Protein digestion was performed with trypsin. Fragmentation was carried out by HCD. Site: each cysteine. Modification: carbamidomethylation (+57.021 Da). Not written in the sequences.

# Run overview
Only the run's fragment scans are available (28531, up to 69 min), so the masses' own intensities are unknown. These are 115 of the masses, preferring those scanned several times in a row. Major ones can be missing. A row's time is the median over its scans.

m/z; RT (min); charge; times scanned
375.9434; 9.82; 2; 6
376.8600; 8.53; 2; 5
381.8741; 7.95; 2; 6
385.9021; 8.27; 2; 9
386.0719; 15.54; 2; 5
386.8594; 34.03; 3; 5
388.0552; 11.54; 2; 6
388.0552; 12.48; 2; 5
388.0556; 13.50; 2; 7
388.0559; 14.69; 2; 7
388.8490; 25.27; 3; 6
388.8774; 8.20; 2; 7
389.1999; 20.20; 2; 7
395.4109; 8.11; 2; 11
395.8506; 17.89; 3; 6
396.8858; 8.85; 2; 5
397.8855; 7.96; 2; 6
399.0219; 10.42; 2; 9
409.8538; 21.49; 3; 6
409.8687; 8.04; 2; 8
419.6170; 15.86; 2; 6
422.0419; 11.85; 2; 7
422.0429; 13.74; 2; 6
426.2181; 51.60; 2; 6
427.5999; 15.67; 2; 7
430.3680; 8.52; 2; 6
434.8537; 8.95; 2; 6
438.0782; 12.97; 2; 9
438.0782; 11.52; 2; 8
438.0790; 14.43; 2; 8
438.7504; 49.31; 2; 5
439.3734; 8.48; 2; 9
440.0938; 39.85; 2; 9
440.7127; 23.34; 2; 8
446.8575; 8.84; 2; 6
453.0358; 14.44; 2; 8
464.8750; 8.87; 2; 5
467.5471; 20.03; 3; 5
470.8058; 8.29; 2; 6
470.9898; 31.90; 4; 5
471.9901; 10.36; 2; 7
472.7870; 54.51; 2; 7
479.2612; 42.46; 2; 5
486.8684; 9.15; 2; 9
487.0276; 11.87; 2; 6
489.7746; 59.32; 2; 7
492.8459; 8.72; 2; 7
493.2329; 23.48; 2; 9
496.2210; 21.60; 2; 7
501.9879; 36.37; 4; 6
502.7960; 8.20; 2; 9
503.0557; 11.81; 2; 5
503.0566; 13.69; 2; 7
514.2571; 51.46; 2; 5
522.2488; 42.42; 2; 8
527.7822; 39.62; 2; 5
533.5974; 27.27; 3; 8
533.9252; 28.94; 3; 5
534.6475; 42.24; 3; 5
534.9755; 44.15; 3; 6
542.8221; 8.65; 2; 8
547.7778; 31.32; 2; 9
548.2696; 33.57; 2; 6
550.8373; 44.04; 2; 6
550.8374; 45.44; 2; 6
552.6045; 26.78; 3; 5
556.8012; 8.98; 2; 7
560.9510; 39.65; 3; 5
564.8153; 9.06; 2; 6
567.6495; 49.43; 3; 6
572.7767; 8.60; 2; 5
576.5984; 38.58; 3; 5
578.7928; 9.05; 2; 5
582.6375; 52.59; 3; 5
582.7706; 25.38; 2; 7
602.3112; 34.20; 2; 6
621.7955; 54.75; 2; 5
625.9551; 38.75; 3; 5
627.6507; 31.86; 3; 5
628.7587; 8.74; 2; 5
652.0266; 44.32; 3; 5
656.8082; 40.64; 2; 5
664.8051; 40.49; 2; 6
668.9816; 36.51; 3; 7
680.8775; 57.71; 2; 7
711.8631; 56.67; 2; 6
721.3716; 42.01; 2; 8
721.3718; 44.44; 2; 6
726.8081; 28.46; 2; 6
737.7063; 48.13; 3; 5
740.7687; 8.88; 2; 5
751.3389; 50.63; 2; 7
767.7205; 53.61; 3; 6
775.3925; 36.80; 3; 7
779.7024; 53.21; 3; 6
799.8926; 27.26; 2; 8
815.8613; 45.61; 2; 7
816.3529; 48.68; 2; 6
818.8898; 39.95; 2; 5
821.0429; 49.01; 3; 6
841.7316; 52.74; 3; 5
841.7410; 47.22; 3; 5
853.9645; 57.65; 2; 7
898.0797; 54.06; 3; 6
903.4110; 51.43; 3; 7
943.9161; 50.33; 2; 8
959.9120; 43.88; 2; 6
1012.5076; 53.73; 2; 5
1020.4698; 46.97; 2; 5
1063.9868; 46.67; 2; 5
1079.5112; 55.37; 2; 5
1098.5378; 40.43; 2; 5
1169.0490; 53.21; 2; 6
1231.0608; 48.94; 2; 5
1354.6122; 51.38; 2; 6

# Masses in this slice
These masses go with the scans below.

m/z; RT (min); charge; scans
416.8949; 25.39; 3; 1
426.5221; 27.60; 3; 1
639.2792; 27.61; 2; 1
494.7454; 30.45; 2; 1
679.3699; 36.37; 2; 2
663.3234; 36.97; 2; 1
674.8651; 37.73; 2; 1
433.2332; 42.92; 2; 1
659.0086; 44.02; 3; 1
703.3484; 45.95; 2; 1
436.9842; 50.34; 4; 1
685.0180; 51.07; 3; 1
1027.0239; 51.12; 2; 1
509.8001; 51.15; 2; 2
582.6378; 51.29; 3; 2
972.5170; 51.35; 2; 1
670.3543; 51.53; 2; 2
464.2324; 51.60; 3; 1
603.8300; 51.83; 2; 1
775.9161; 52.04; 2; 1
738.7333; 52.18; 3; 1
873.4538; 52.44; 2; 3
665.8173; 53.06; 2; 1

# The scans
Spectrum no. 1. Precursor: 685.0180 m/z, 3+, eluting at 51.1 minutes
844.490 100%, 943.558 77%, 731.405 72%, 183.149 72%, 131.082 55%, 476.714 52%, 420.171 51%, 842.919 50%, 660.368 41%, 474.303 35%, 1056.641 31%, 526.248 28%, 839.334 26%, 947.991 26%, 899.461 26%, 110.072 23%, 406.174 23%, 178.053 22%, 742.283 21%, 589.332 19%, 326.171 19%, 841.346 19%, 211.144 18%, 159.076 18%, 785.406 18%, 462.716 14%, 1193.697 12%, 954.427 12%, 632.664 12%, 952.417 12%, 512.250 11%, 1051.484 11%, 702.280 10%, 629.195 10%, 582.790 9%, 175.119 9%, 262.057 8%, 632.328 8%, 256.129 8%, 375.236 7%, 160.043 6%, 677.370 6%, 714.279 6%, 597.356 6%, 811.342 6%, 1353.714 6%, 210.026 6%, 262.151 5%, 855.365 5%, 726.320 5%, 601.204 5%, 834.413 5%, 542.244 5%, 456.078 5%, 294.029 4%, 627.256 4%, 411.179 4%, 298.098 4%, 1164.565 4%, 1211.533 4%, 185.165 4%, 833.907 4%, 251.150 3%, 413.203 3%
Peptide call: SAPIDSECHLVLAADVLSR (confidence 0.99)
Peaks accounted for: y8 = 844.490 | y9 = 943.558 | y7 = 731.405 | internal PI-CO = 183.149 | a2 = 131.082 | y15++ = 842.919 | y6 = 660.368 | y4 = 474.303 | y10 = 1056.641 | y17++ = 947.991 | y16++ = 899.461 | imm(H) = 110.072 | y5 = 589.332 | internal PID = 326.171 | internal PI = 211.144 | b2 = 159.076 | y14++ = 785.406 | y11 = 1193.697 | y17+++ M+1 = 632.664 | internal PIDSEC = 702.280 | y1 = 175.119 | y17+++ = 632.328 | b3 = 256.129 | y3 = 375.236 | y12++ = 677.370 | y11++ = 597.356 | y2 = 262.151 | y15-NH3++ = 834.413 | internal PIDSE = 542.244 | internal CHL = 411.179 | internal CH = 298.098 | internal HL = 251.150 | internal PIDS = 413.203

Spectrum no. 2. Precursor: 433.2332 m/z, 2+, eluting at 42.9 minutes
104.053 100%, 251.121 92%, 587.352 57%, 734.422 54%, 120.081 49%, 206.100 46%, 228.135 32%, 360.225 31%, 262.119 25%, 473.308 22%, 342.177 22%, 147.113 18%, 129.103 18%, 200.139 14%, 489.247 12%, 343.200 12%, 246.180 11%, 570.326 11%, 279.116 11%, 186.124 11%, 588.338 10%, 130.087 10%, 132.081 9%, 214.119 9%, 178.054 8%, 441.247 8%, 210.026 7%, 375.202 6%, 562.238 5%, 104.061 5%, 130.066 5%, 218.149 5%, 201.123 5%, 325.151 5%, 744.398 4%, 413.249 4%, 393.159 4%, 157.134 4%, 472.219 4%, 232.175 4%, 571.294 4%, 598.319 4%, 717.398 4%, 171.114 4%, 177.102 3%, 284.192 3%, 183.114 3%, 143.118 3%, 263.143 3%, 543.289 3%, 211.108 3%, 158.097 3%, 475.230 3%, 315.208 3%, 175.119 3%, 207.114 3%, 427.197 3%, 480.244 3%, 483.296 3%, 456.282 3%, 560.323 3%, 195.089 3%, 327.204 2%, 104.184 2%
Peptide call: MFNINVK (confidence 0.99)
Peaks accounted for: imm(M) = 104.053 | a2 = 251.121 | y5 = 587.352 | y6 = 734.422 | imm(F) = 120.081 | internal NI = 228.135 | y3 = 360.225 | internal FN = 262.119 | y4 = 473.308 | internal NIN = 342.177 | y1 = 147.113 | y1-H2O = 129.103 | internal NI-CO = 200.139 | internal FNIN = 489.247 | y3-NH3 = 343.200 | y2 = 246.180 | y5-NH3 = 570.326 | b2 = 279.116 | internal NV-CO = 186.124 | y1-NH3 = 130.087 | internal NV = 214.119 | internal NINV = 441.247 | internal FNI = 375.202 | b3 = 393.159 | y6-NH3 = 717.398 | y4-NH3 = 456.282 | internal INV = 327.204

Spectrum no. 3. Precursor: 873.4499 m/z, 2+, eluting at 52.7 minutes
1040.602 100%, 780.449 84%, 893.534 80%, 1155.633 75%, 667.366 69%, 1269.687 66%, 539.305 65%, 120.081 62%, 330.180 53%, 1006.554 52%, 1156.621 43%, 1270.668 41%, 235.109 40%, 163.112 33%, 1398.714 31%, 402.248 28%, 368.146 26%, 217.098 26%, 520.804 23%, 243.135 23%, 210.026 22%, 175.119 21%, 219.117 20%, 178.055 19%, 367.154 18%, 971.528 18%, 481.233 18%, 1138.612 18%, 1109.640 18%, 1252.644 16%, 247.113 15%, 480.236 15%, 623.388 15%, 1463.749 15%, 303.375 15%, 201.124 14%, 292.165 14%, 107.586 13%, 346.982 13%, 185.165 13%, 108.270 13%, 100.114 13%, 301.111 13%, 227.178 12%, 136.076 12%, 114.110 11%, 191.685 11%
Peptide call: FSLENN[+0.9840]FLLQHNIR (confidence 0.99)
Peaks accounted for: y8 = 1040.602 | y6 = 780.449 | y7 = 893.534 | y9 = 1155.633 | y5 = 667.366 | y10 = 1269.687 | y4 = 539.305 | imm(F) = 120.081 | b3-H2O = 330.180 | b2 = 235.109 | y11 = 1398.714 | y3 = 402.248 | b2-H2O = 217.098 | y8++ = 520.804 | internal LE = 243.135 | y1 = 175.119 | y9-NH3 = 1138.612 | y10-NH3 = 1252.644 | internal SL = 201.124 | internal LL = 227.178

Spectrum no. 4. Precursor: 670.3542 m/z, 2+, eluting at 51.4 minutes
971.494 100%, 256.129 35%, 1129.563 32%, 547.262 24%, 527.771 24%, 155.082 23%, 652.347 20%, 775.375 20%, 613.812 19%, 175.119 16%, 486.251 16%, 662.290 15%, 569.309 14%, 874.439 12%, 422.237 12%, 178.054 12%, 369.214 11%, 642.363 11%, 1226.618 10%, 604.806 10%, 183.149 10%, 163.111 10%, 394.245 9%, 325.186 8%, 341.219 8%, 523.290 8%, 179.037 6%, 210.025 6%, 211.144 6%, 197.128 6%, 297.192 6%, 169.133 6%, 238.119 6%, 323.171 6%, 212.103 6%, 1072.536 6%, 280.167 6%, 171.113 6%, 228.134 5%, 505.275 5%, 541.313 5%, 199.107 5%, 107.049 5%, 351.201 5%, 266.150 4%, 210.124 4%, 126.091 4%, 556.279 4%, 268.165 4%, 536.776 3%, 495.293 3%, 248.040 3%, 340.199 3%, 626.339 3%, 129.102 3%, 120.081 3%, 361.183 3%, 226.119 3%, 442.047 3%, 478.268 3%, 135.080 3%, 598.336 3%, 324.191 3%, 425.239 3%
Peptide call: IPGTPVIDWADR (confidence 0.99)
Peaks accounted for: y8 = 971.494 | internal PGT = 256.129 | y10 = 1129.563 | y4 = 547.262 | y9-H2O++ = 527.771 | internal PG = 155.082 | y6 = 775.375 | y11++ = 613.812 | y1 = 175.119 | y8++ = 486.251 | y5 = 662.290 | y7 = 874.439 | b4 = 369.214 | y11 = 1226.618 | y11-H2O++ = 604.806 | a2 = 183.149 | a4 = 341.219 | b2 = 211.144 | internal PV = 197.128 | internal PV-CO = 169.133 | internal PGT-H2O = 238.119 | y9 = 1072.536 | internal TP-CO = 171.113 | internal TP = 199.107 | b4-H2O = 351.201 | y10-H2O++ = 556.279 | b3 = 268.165 | y9++ = 536.776 | y3 = 361.183 | internal PVID = 425.239

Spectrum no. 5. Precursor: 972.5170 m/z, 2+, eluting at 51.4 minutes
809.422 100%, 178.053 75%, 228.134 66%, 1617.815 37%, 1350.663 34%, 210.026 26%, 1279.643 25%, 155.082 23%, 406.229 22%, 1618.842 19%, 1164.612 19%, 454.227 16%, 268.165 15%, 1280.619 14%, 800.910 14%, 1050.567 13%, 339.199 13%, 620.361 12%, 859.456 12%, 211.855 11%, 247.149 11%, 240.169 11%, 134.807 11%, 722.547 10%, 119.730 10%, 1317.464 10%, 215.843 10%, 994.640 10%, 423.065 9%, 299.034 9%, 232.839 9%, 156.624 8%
Peptide call: INVPGIADNSETITITGTK (confidence 0.90)
Peaks accounted for: y16++ = 809.422 | b2 = 228.134 | y16 = 1617.815 | y13 = 1350.663 | y12 = 1279.643 | internal PG = 155.082 | y4 = 406.229 | y11 = 1164.612 | internal PGIAD = 454.227 | internal PGI = 268.165 | y16-NH3++ = 800.910 | y10 = 1050.567 | y6 = 620.361

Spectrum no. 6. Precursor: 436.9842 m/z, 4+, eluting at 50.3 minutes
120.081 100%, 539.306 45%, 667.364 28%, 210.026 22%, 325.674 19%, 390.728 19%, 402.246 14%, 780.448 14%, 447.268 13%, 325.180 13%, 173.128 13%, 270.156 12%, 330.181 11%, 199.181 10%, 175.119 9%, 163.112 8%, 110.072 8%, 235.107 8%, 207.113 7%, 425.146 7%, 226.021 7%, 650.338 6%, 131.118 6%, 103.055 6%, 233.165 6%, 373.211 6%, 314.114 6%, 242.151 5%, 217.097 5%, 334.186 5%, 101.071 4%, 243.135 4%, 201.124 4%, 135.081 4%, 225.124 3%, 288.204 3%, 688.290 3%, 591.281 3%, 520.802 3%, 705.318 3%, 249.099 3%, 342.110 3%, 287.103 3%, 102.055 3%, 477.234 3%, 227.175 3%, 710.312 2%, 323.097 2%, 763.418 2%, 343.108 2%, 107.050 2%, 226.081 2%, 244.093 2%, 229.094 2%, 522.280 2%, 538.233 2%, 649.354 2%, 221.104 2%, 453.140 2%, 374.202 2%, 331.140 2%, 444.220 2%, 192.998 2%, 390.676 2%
Against scan 3, the neutral mass is about 0.98 Da lighter. Shared peaks include scan 3's b2, y1, y3, y4, y5, y6 and y8++.
Peptide call: FSLENNFLLQHNIR (confidence 0.99)
Peaks accounted for: imm(F) = 120.081 | y4 = 539.306 | y5 = 667.364 | y5-NH3++ = 325.674 | y6++ = 390.728 | y3 = 402.246 | y6 = 780.448 | y7++ = 447.268 | internal SL-CO = 173.128 | y4++ = 270.156 | b3-H2O = 330.181 | internal LL-CO = 199.181 | y1 = 175.119 | imm(H) = 110.072 | b2 = 235.107 | a2 = 207.113 | y5-NH3 = 650.338 | internal LQ = 242.151 | b2-H2O = 217.097 | y5++ = 334.186 | imm(Q) = 101.071 | internal LE = 243.135 | internal SL = 201.124 | internal LE-H2O = 225.124 | y2 = 288.204 | b6-NH3 = 688.290 | b5 = 591.281 | y8++ = 520.802 | b6 = 705.318 | imm(E) = 102.055 | b4 = 477.234 | internal LL = 227.175 | y6-NH3 = 763.418 | internal EN-H2O = 226.081 | internal EN = 244.093 | internal NN = 229.094 | y4-NH3 = 522.280

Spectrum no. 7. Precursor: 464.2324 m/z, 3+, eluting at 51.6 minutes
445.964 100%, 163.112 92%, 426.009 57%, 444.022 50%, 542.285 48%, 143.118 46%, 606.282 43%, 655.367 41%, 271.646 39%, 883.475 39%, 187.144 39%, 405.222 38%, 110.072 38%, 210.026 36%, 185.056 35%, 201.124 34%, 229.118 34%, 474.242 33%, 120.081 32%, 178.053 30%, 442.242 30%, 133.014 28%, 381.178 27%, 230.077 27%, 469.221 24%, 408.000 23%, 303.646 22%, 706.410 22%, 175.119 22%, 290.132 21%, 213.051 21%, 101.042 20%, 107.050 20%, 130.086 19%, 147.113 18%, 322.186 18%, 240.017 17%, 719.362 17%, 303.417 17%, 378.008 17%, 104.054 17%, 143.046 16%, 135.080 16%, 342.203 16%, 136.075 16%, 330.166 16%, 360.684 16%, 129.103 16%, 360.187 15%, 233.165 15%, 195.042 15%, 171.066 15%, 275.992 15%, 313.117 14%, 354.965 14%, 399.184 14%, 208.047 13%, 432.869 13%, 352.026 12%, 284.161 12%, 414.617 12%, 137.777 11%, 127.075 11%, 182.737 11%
Peptide call: DNTIDLLHM[+15.9949]FR (confidence 0.99)
Peaks accounted for: y4-CH4SO = 542.285 | y4 = 606.282 | y5-CH4SO = 655.367 | y4-CH4SO++ = 271.646 | y7-CH4SO = 883.475 | y3-CH4SO = 405.222 | imm(H) = 110.072 | y7++ = 474.242 | imm(F) = 120.081 | y7-CH4SO++ = 442.242 | b2 = 230.077 | y3 = 469.221 | y4++ = 303.646 | y1 = 175.119 | b2-NH3 = 213.051 | y2 = 322.186 | y5 = 719.362 | imm(M) = 104.054 | internal IDL = 342.203 | internal TID = 330.166 | y5++ = 360.187 | b3-H2O = 313.117

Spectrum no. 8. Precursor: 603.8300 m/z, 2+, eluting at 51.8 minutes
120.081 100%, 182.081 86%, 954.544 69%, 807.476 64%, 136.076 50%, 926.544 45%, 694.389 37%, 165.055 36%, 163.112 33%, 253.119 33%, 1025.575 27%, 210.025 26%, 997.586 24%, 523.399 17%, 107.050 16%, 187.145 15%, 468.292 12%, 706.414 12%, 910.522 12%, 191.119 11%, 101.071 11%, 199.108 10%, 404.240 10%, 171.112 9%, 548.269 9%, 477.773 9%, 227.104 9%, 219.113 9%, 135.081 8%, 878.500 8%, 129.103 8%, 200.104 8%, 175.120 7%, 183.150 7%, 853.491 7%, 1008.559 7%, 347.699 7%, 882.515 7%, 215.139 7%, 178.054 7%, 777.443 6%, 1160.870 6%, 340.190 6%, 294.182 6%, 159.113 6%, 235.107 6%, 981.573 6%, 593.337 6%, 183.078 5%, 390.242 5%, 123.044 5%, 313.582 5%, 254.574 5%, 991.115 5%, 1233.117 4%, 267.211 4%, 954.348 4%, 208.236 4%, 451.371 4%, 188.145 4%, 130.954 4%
Peptide call: no peptide assigned

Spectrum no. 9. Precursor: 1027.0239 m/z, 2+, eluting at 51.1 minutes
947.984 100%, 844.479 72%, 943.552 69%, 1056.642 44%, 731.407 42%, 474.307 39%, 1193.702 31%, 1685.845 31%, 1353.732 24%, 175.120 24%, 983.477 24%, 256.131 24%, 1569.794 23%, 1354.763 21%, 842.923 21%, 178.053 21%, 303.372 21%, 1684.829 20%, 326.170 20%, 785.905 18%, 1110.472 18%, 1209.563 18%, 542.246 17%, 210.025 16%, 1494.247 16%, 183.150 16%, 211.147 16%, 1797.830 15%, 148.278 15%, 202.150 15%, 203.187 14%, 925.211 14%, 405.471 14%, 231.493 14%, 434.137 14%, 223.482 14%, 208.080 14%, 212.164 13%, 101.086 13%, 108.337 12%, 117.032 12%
Same neutral mass as scan 1, in a different charge state and at about the same time. The peaks in common include scan 1's y4, y7, y8, y9, y10, y11, y15++ and y17++.
Peptide call: SAPIDSECHLVLAADVLSR (confidence 0.99)
Peaks accounted for: y17++ = 947.984 | y8 = 844.479 | y9 = 943.552 | y10 = 1056.642 | y7 = 731.407 | y4 = 474.307 | y11 = 1193.702 | y15 M+1 = 1685.845 | y12 = 1353.732 | y1 = 175.120 | b3 = 256.131 | y14 = 1569.794 | y15++ = 842.923 | y15 = 1684.829 | internal PID = 326.170 | b10 = 1110.472 | b11 = 1209.563 | internal PIDSE = 542.246

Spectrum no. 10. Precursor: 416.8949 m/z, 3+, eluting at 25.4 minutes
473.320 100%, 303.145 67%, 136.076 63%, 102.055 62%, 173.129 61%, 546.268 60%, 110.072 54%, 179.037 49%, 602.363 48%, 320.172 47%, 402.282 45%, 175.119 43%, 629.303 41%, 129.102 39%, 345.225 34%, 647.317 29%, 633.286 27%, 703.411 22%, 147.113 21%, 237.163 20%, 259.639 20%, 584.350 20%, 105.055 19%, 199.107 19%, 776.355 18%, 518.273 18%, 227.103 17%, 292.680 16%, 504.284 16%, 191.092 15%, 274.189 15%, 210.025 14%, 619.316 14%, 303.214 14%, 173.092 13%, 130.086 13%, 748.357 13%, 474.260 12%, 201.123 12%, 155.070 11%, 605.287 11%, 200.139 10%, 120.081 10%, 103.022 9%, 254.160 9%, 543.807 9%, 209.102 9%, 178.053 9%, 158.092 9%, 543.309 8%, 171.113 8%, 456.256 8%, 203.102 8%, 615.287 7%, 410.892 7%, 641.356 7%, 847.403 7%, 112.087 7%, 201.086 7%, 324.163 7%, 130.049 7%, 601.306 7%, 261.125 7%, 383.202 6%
Peptide call: YRPETEAVRK (confidence 0.99)
Peaks accounted for: y4 = 473.320 | b2-NH3 = 303.145 | imm(Y) = 136.076 | imm(E) = 102.055 | b4 = 546.268 | y5 = 602.363 | b2 = 320.172 | y3 = 402.282 | b5-H2O = 629.303 | y1-H2O = 129.102 | b5 = 647.317 | y6 = 703.411 | y1 = 147.113 | y4++ = 237.163 | y5-H2O = 584.350 | internal PE-CO = 199.107 | b6 = 776.355 | a4 = 518.273 | internal PE = 227.103 | y5-H2O++ = 292.680 | y2 = 303.214 | internal EA-CO = 173.092 | y1-NH3 = 130.086 | internal RP = 254.160 | y9++ M+1 = 543.807 | y9++ = 543.309 | internal AV = 171.113 | y8-H2O++ = 456.256 | p-H2O+++ = 410.892 | b7 = 847.403 | imm(R-NH3) = 112.087 | internal EA = 201.086 | b5++ = 324.163 | internal RPE = 383.202

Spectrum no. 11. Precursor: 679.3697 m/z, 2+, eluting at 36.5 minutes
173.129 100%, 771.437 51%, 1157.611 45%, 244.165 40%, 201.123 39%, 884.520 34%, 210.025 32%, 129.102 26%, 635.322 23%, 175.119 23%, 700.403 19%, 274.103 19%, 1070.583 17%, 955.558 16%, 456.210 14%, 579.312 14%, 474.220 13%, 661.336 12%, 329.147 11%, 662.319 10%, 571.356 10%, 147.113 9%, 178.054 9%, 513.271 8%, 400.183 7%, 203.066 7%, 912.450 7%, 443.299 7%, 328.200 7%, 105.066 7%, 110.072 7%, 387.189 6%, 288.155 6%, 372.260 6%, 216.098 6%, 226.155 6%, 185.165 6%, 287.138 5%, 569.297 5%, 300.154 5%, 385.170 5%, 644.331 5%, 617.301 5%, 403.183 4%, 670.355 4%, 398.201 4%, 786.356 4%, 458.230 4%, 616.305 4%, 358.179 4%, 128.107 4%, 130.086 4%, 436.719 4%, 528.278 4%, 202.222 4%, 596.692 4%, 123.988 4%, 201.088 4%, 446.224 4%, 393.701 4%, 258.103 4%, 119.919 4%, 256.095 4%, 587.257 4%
Peptide call: SLSDALAEQAKPK (confidence 0.99)
Peaks accounted for: a2 = 173.129 | y7 = 771.437 | y11 = 1157.611 | y2 = 244.165 | b2 = 201.123 | y8 = 884.520 | y1-H2O = 129.102 | y6 = 700.403 | internal SDA = 274.103 | y10 = 1070.583 | y9 = 955.558 | b5-H2O = 456.210 | y11++ = 579.312 | b5 = 474.220 | internal AEQ = 329.147 | y5 = 571.356 | y1 = 147.113 | internal AEQA = 400.183 | internal SD = 203.066 | y4 = 443.299 | internal QAK = 328.200 | internal LSDA = 387.189 | b3 = 288.155 | y3 = 372.260 | y2-H2O = 226.155 | b6-H2O = 569.297 | internal DAL = 300.154 | b4-H2O = 385.170 | b4 = 403.183 | y1-NH3 = 130.086 | internal AE = 201.088 | a5 = 446.224 | internal SDA-H2O = 256.095

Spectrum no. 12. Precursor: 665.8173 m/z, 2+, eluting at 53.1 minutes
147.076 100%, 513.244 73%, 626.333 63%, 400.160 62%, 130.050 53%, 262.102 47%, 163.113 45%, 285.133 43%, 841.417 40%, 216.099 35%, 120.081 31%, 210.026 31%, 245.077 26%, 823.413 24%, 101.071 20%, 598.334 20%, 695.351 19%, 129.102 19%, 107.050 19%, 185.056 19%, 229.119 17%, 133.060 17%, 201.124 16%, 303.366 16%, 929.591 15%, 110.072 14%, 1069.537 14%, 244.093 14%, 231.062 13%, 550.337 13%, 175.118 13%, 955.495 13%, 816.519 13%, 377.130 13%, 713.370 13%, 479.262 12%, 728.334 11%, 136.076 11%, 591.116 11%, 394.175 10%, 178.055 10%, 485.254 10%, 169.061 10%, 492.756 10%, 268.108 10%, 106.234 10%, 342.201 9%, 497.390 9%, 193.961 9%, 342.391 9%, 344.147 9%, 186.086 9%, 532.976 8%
Peptide call: FHDLLSQLDDQ (confidence 0.99)
Peaks accounted for: y1 = 147.076 | b4 = 513.244 | b5 = 626.333 | b3 = 400.160 | y1-NH3 = 130.050 | y2 = 262.102 | b2 = 285.133 | b7 = 841.417 | internal SQ = 216.099 | imm(F) = 120.081 | y2-NH3 = 245.077 | b7-H2O = 823.413 | imm(Q) = 101.071 | a5 = 598.334 | b6-H2O = 695.351 | internal DL = 229.119 | internal LS = 201.124 | imm(H) = 110.072 | b9 = 1069.537 | y2-H2O = 244.093 | internal DD = 231.062 | y3 = 377.130 | b6 = 713.370 | internal HDLL = 479.262 | internal DLL = 342.201

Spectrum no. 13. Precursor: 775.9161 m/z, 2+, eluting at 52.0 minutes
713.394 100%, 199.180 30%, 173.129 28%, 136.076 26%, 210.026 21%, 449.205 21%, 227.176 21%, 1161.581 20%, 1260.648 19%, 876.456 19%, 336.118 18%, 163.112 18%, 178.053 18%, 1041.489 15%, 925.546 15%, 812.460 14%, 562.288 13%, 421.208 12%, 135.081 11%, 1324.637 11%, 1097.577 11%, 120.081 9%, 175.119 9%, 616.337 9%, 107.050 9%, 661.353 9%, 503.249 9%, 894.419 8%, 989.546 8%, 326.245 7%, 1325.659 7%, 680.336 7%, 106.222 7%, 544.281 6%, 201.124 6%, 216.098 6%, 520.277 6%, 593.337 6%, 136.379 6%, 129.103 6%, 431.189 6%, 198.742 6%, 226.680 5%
Peptide call: LLYGDLVPSTGM[+15.9949]IR (confidence 0.90)
Peaks accounted for: y7-CH4SO = 713.394 | a2 = 199.180 | imm(Y) = 136.076 | internal LYGD = 449.205 | b2 = 227.176 | y11 = 1161.581 | y12-CH4SO = 1260.648 | y8 = 876.456 | internal YGD = 336.118 | y9-CH4SO = 925.546 | y8-CH4SO = 812.460 | b5 = 562.288 | y12 = 1324.637 | y1 = 175.119 | y6-CH4SO = 616.337 | y9 = 989.546 | y6 = 680.336 | b5-H2O = 544.281

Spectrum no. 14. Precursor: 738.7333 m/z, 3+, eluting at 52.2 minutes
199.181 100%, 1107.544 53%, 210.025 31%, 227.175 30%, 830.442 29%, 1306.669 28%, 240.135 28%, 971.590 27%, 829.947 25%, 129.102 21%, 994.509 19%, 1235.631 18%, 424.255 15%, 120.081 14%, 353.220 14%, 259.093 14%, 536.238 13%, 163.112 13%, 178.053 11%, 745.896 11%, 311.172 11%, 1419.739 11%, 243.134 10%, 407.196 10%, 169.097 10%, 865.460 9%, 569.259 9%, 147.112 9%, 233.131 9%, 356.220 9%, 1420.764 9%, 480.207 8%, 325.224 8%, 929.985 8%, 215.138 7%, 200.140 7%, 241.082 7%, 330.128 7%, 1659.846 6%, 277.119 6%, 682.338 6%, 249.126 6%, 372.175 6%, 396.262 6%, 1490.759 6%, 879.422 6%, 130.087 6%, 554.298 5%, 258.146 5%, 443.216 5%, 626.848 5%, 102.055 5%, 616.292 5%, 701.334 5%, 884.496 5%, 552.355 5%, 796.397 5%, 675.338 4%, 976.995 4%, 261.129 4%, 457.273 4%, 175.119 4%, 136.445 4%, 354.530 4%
Peptide call: IIEEAPAAIAKPDVFIEMEK (confidence 0.90)
Peaks accounted for: a2 = 199.181 | y9 = 1107.544 | b2 = 227.175 | y15++ M+1 = 830.442 | y11 = 1306.669 | internal APA = 240.135 | y15++ = 829.947 | y1-H2O = 129.102 | y18++ = 994.509 | y10 = 1235.631 | internal PAAIA = 424.255 | imm(F) = 120.081 | internal PAAI = 353.220 | internal EE = 259.093 | y4 = 536.238 | y13++ = 745.896 | internal APAA = 311.172 | y12 = 1419.739 | internal IE = 243.134 | y3 = 407.196 | internal AP = 169.097 | y16++ = 865.460 | y1 = 147.112 | b3 = 356.220 | y17++ = 929.985 | internal IE-CO = 215.138 | internal AK = 200.140 | internal EE-H2O = 241.082 | internal EEA = 330.128 | internal IEE = 372.175 | y1-NH3 = 130.087 | y2-H2O = 258.146 | internal IEEA = 443.216 | imm(E) = 102.055 | y6 = 796.397

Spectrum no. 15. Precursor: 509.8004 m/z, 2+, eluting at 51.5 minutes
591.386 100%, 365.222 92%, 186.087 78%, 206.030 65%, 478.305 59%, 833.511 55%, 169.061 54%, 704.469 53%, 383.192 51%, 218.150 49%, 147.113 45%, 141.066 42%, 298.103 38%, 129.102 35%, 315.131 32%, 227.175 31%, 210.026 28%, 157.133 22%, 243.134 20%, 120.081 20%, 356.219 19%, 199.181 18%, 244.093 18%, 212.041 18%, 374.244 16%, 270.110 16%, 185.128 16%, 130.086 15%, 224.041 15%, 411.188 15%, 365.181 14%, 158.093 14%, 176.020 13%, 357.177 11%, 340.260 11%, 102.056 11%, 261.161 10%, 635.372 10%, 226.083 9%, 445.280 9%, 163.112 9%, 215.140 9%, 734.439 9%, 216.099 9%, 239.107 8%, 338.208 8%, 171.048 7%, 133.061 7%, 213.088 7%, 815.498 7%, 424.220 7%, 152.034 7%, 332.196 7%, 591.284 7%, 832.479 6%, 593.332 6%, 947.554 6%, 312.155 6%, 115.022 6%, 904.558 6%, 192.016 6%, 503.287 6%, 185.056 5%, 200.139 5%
Peptide call: ANELLIFAK (confidence 0.99)
Peaks accounted for: y5 = 591.386 | y3 = 365.222 | b2 = 186.087 | y4 = 478.305 | y7 = 833.511 | b2-NH3 = 169.061 | y6 = 704.469 | y2 = 218.150 | y1 = 147.113 | b3-NH3 = 298.103 | y1-H2O = 129.102 | b3 = 315.131 | internal LL = 227.175 | internal EL = 243.134 | imm(F) = 120.081 | internal ELL = 356.219 | internal LL-CO = 199.181 | internal NE = 244.093 | internal LIF = 374.244 | y1-NH3 = 130.086 | b4-NH3 = 411.188 | a2 = 158.093 | internal NEL = 357.177 | internal LLI = 340.260 | imm(E) = 102.056 | internal IF = 261.161 | internal NE-H2O = 226.083 | internal LIFA = 445.280 | internal EL-CO = 215.140 | internal NE-CO = 216.099 | internal ELL-H2O = 338.208 | y7-H2O = 815.498 | internal IFA = 332.196 | y8 = 947.554 | y2-H2O = 200.139

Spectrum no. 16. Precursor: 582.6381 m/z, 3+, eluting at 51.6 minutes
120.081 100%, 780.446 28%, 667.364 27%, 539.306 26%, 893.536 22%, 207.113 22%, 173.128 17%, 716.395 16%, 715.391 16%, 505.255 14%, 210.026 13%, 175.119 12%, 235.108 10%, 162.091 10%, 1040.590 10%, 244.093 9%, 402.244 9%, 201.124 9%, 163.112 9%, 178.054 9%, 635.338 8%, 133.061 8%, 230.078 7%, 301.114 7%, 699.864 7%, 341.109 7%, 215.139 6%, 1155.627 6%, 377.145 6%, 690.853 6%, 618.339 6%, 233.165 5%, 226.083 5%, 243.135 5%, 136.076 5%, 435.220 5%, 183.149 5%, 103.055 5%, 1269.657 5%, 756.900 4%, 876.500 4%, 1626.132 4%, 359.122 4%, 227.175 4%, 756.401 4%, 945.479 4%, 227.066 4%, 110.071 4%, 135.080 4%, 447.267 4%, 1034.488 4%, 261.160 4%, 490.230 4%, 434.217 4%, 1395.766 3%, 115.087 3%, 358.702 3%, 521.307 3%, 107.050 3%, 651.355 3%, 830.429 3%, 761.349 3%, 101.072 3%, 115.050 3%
Same neutral mass as scan 3, at another charge. Shared peaks include that scan's y1, y3, y4, y5, y6, y7, y8 and y9.
Peptide call: FSLENN[+0.9840]FLLQHNIR (confidence 0.90); or FSLEN[+0.9840]NFLLQHNIR (confidence 0.05)
The doubt is over which residue is modified.
Peaks accounted for (best match): imm(F) = 120.081 | y6 = 780.446 | y5 = 667.364 | y4 = 539.306 | y7 = 893.536 | a2 = 207.113 | internal SL-CO = 173.128 | y1 = 175.119 | b2 = 235.108 | y8 = 1040.590 | internal EN = 244.093 | y3 = 402.244 | internal SL = 201.124 | y10++ = 635.338 | internal NN[+0.9840] = 230.078 | y11++ = 699.864 | internal ENN[+0.9840]-H2O = 341.109 | internal LE-CO = 215.139 | y9 = 1155.627 | internal NN[+0.9840]F = 377.145 | y11-H2O++ = 690.853 | internal FL-CO = 233.165 | internal EN-H2O = 226.083 | internal LE = 243.135 | y10 = 1269.657 | y12++ M+1 = 756.900 | y7-NH3 = 876.500 | internal ENN[+0.9840] = 359.122 | internal LL = 227.175 | y12++ = 756.401 | imm(H) = 110.071 | y7++ = 447.267 | internal FL = 261.160 | internal NN[+0.9840]FL = 490.230 | imm(Q) = 101.072

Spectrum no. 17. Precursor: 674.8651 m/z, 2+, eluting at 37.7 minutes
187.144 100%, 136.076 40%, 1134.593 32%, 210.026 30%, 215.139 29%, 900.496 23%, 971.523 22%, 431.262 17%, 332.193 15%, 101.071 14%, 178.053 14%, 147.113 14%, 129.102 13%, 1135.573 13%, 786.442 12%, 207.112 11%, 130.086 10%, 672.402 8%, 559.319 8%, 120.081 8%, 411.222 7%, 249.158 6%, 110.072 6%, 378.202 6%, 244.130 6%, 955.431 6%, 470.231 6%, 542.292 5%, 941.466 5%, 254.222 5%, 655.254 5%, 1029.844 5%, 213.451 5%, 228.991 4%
Peptide call: TIYANNLQVGQK (confidence 0.99)
Peaks accounted for: a2 = 187.144 | imm(Y) = 136.076 | y10 = 1134.593 | b2 = 215.139 | y8 = 900.496 | y9 = 971.523 | y4 = 431.262 | y3 = 332.193 | imm(Q) = 101.071 | y1 = 147.113 | y1-H2O = 129.102 | y7 = 786.442 | y1-NH3 = 130.086 | y6 = 672.402 | y5 = 559.319 | b3 = 378.202 | y5-NH3 = 542.292

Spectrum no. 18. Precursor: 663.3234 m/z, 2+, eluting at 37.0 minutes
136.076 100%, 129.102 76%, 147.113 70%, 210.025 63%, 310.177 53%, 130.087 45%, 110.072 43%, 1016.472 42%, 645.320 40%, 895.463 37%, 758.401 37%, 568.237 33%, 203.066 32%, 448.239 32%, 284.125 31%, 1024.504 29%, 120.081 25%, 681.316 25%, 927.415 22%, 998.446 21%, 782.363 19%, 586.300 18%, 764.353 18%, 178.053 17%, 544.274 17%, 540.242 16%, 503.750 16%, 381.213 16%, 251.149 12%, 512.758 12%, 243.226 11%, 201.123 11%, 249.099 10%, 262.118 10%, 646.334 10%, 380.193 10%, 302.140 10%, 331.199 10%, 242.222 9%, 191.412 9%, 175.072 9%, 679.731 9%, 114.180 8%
Peptide call: DSVEHLTYAYK (confidence 0.99)
Peaks accounted for: imm(Y) = 136.076 | y1-H2O = 129.102 | y1 = 147.113 | y2 = 310.177 | y1-NH3 = 130.087 | imm(H) = 110.072 | b9 = 1016.472 | y5 = 645.320 | y7 = 895.463 | y6 = 758.401 | b5 = 568.237 | b2 = 203.066 | y7++ = 448.239 | b3-H2O = 284.125 | y8 = 1024.504 | b6 = 681.316 | b8-H2O = 927.415 | b9-H2O = 998.446 | b7 = 782.363 | b7-H2O = 764.353 | y4 = 544.274 | a5 = 540.242 | y8-H2O++ = 503.750 | y3 = 381.213 | internal HL = 251.149 | y8++ = 512.758 | internal EHL = 380.193 | b3 = 302.140 | a2 = 175.072

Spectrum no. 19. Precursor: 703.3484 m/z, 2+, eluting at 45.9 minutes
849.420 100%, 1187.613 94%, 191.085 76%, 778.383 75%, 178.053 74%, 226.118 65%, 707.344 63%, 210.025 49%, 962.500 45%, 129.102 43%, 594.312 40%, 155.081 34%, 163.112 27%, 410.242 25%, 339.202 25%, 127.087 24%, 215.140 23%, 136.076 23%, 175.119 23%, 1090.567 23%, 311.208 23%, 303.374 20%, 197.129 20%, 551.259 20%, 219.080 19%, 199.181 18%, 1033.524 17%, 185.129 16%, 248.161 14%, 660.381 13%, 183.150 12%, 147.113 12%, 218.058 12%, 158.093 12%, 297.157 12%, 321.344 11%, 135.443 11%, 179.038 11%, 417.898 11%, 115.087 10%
Peptide call: M[+15.9949]APGALAAGVFNDR (confidence 0.99)
Peaks accounted for: y8 = 849.420 | y12 = 1187.613 | a2 = 191.085 | y7 = 778.383 | internal APG = 226.118 | y6 = 707.344 | y9 = 962.500 | y12++ = 594.312 | b2-CH4SO = 155.081 | internal PGALA = 410.242 | internal PGAL = 339.202 | y1 = 175.119 | y11 = 1090.567 | y4 = 551.259 | b2 = 219.080 | y10 = 1033.524 | internal AL = 185.129 | y1-NH3 = 158.093 | internal APGA = 297.157

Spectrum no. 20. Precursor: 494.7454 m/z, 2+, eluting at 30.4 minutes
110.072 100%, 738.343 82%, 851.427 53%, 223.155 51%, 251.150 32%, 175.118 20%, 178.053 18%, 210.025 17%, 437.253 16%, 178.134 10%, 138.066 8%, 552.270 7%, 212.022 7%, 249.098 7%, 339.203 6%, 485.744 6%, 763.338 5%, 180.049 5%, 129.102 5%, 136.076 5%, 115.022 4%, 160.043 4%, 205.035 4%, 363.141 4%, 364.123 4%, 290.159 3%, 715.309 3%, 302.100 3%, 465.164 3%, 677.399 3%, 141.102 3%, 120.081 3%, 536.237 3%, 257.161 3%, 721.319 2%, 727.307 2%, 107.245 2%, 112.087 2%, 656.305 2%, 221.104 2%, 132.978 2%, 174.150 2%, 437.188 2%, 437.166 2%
Peptide call: HLGEDYVR (confidence 0.99)
Peaks accounted for: imm(H) = 110.072 | y6 = 738.343 | y7 = 851.427 | a2 = 223.155 | b2 = 251.150 | y1 = 175.118 | y3 = 437.253 | y4 = 552.270 | p-H2O++ = 485.744 | imm(Y) = 136.076 | b3-H2O = 290.159 | b6 = 715.309 | internal GED = 302.100 | internal GEDY = 465.164 | y2-NH3 = 257.161 | y6-NH3 = 721.319 | imm(R-NH3) = 112.087

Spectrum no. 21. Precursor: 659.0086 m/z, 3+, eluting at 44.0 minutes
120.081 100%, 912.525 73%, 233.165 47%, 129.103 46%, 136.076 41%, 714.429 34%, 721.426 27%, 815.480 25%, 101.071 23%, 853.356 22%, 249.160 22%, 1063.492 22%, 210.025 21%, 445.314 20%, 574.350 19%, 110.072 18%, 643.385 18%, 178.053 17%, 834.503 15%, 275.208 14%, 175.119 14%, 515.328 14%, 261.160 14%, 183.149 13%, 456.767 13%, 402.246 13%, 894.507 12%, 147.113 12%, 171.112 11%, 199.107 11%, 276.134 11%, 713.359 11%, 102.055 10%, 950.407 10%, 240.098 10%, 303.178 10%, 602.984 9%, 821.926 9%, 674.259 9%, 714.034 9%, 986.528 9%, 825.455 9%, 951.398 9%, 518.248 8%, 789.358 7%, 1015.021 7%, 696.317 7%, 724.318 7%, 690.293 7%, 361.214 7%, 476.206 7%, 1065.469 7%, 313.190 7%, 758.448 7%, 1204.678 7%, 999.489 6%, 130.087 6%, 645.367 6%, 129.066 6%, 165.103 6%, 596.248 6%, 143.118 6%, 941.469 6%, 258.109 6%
Peptide call: YLM[+15.9949]YHEPIPTAQLVQR (confidence 0.99)
Peaks accounted for: y8 = 912.525 | imm(Y) = 136.076 | y6 = 714.429 | y7 = 815.480 | imm(Q) = 101.071 | b6 = 853.356 | a2 = 249.160 | b8 = 1063.492 | imm(H) = 110.072 | y5 = 643.385 | y1 = 175.119 | y4 = 515.328 | y8++ = 456.767 | y3 = 402.246 | y8-H2O = 894.507 | imm(E) = 102.055 | b7 = 950.407 | y2 = 303.178 | b6-CH4SO = 789.358 | a5 = 696.317 | b5 = 724.318 | b8-CH4SO = 999.489

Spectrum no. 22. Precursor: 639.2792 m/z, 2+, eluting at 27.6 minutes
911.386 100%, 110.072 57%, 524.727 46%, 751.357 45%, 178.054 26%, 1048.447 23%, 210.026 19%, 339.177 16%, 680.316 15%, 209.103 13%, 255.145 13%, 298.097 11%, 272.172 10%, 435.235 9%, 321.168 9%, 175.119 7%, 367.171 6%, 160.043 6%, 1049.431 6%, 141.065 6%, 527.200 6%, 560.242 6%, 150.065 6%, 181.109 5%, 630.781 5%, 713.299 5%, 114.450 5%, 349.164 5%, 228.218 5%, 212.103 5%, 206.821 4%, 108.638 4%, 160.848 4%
Peptide call: GTAHCANMYPR (confidence 0.99)
Peaks accounted for: y7 = 911.386 | imm(H) = 110.072 | y8++ = 524.727 | y6 = 751.357 | y8 = 1048.447 | a4 = 339.177 | y5 = 680.316 | internal AH = 209.103 | y2-NH3 = 255.145 | internal HC = 298.097 | y2 = 272.172 | y3 = 435.235 | y1 = 175.119 | b4 = 367.171 | b2-H2O = 141.065 | b5 = 527.200 | y9++ = 560.242 | internal AH-CO = 181.109 | b4-H2O = 349.164 | b3-H2O = 212.103

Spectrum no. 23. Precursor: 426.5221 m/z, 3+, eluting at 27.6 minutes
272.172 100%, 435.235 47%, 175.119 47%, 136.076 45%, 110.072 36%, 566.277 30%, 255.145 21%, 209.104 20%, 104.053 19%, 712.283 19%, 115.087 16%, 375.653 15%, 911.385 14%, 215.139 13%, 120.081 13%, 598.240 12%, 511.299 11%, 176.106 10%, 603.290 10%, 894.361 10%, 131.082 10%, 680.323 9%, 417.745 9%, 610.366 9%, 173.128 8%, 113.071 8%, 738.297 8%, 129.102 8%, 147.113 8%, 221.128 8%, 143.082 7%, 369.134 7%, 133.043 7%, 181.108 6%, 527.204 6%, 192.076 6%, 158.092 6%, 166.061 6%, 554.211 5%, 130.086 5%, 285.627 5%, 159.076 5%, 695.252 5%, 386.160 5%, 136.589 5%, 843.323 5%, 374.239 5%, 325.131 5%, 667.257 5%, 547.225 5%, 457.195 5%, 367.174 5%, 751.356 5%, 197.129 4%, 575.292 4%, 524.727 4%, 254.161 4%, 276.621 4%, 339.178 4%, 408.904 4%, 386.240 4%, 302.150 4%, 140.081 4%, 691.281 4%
The same neutral mass as scan 22, at another charge and at about the same time. The peaks in common include that scan's b5, y1, y2, y3, y5, y6, y7 and y8++.
Peptide call: GTAHCANMYPR (confidence 0.99)
Peaks accounted for: y2 = 272.172 | y3 = 435.235 | y1 = 175.119 | imm(Y) = 136.076 | imm(H) = 110.072 | y4 = 566.277 | y2-NH3 = 255.145 | internal AH = 209.104 | imm(M) = 104.053 | b7 = 712.283 | y7 = 911.385 | b6 = 598.240 | y7-NH3 = 894.361 | a2 = 131.082 | y5 = 680.323 | internal AHC = 369.134 | imm(C(cam)) = 133.043 | internal AH-CO = 181.108 | b5 = 527.204 | y1-NH3 = 158.092 | b2 = 159.076 | b7-NH3 = 695.252 | y2++ = 136.589 | b8 = 843.323 | b4 = 367.174 | y6 = 751.356 | y8++ = 524.727 | y2-H2O = 254.161 | a4 = 339.178

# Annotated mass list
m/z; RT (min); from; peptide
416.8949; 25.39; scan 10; YRPETEAVRK
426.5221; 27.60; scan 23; GTAHCANMYPR
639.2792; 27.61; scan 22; GTAHCANMYPR
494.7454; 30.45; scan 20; HLGEDYVR
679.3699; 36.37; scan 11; SLSDALAEQAKPK
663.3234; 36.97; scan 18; DSVEHLTYAYK
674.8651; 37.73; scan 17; TIYANNLQVGQK
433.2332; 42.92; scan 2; MFNINVK
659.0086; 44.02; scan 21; YLM[+15.9949]YHEPIPTAQLVQR
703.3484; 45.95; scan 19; M[+15.9949]APGALAAGVFNDR
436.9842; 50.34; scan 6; FSLENNFLLQHNIR
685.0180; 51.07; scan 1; SAPIDSECHLVLAADVLSR
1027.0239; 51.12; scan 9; SAPIDSECHLVLAADVLSR
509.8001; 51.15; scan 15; ANELLIFAK
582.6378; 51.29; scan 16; FSLENN[+0.9840]FLLQHNIR (site uncertain)
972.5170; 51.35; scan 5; INVPGIADNSETITITGTK
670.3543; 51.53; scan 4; IPGTPVIDWADR
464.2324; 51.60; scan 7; DNTIDLLHM[+15.9949]FR
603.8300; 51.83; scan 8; unknown
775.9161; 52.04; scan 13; LLYGDLVPSTGM[+15.9949]IR
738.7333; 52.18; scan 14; IIEEAPAAIAKPDVFIEMEK
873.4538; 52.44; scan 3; FSLENN[+0.9840]FLLQHNIR
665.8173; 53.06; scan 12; FHDLLSQLDDQ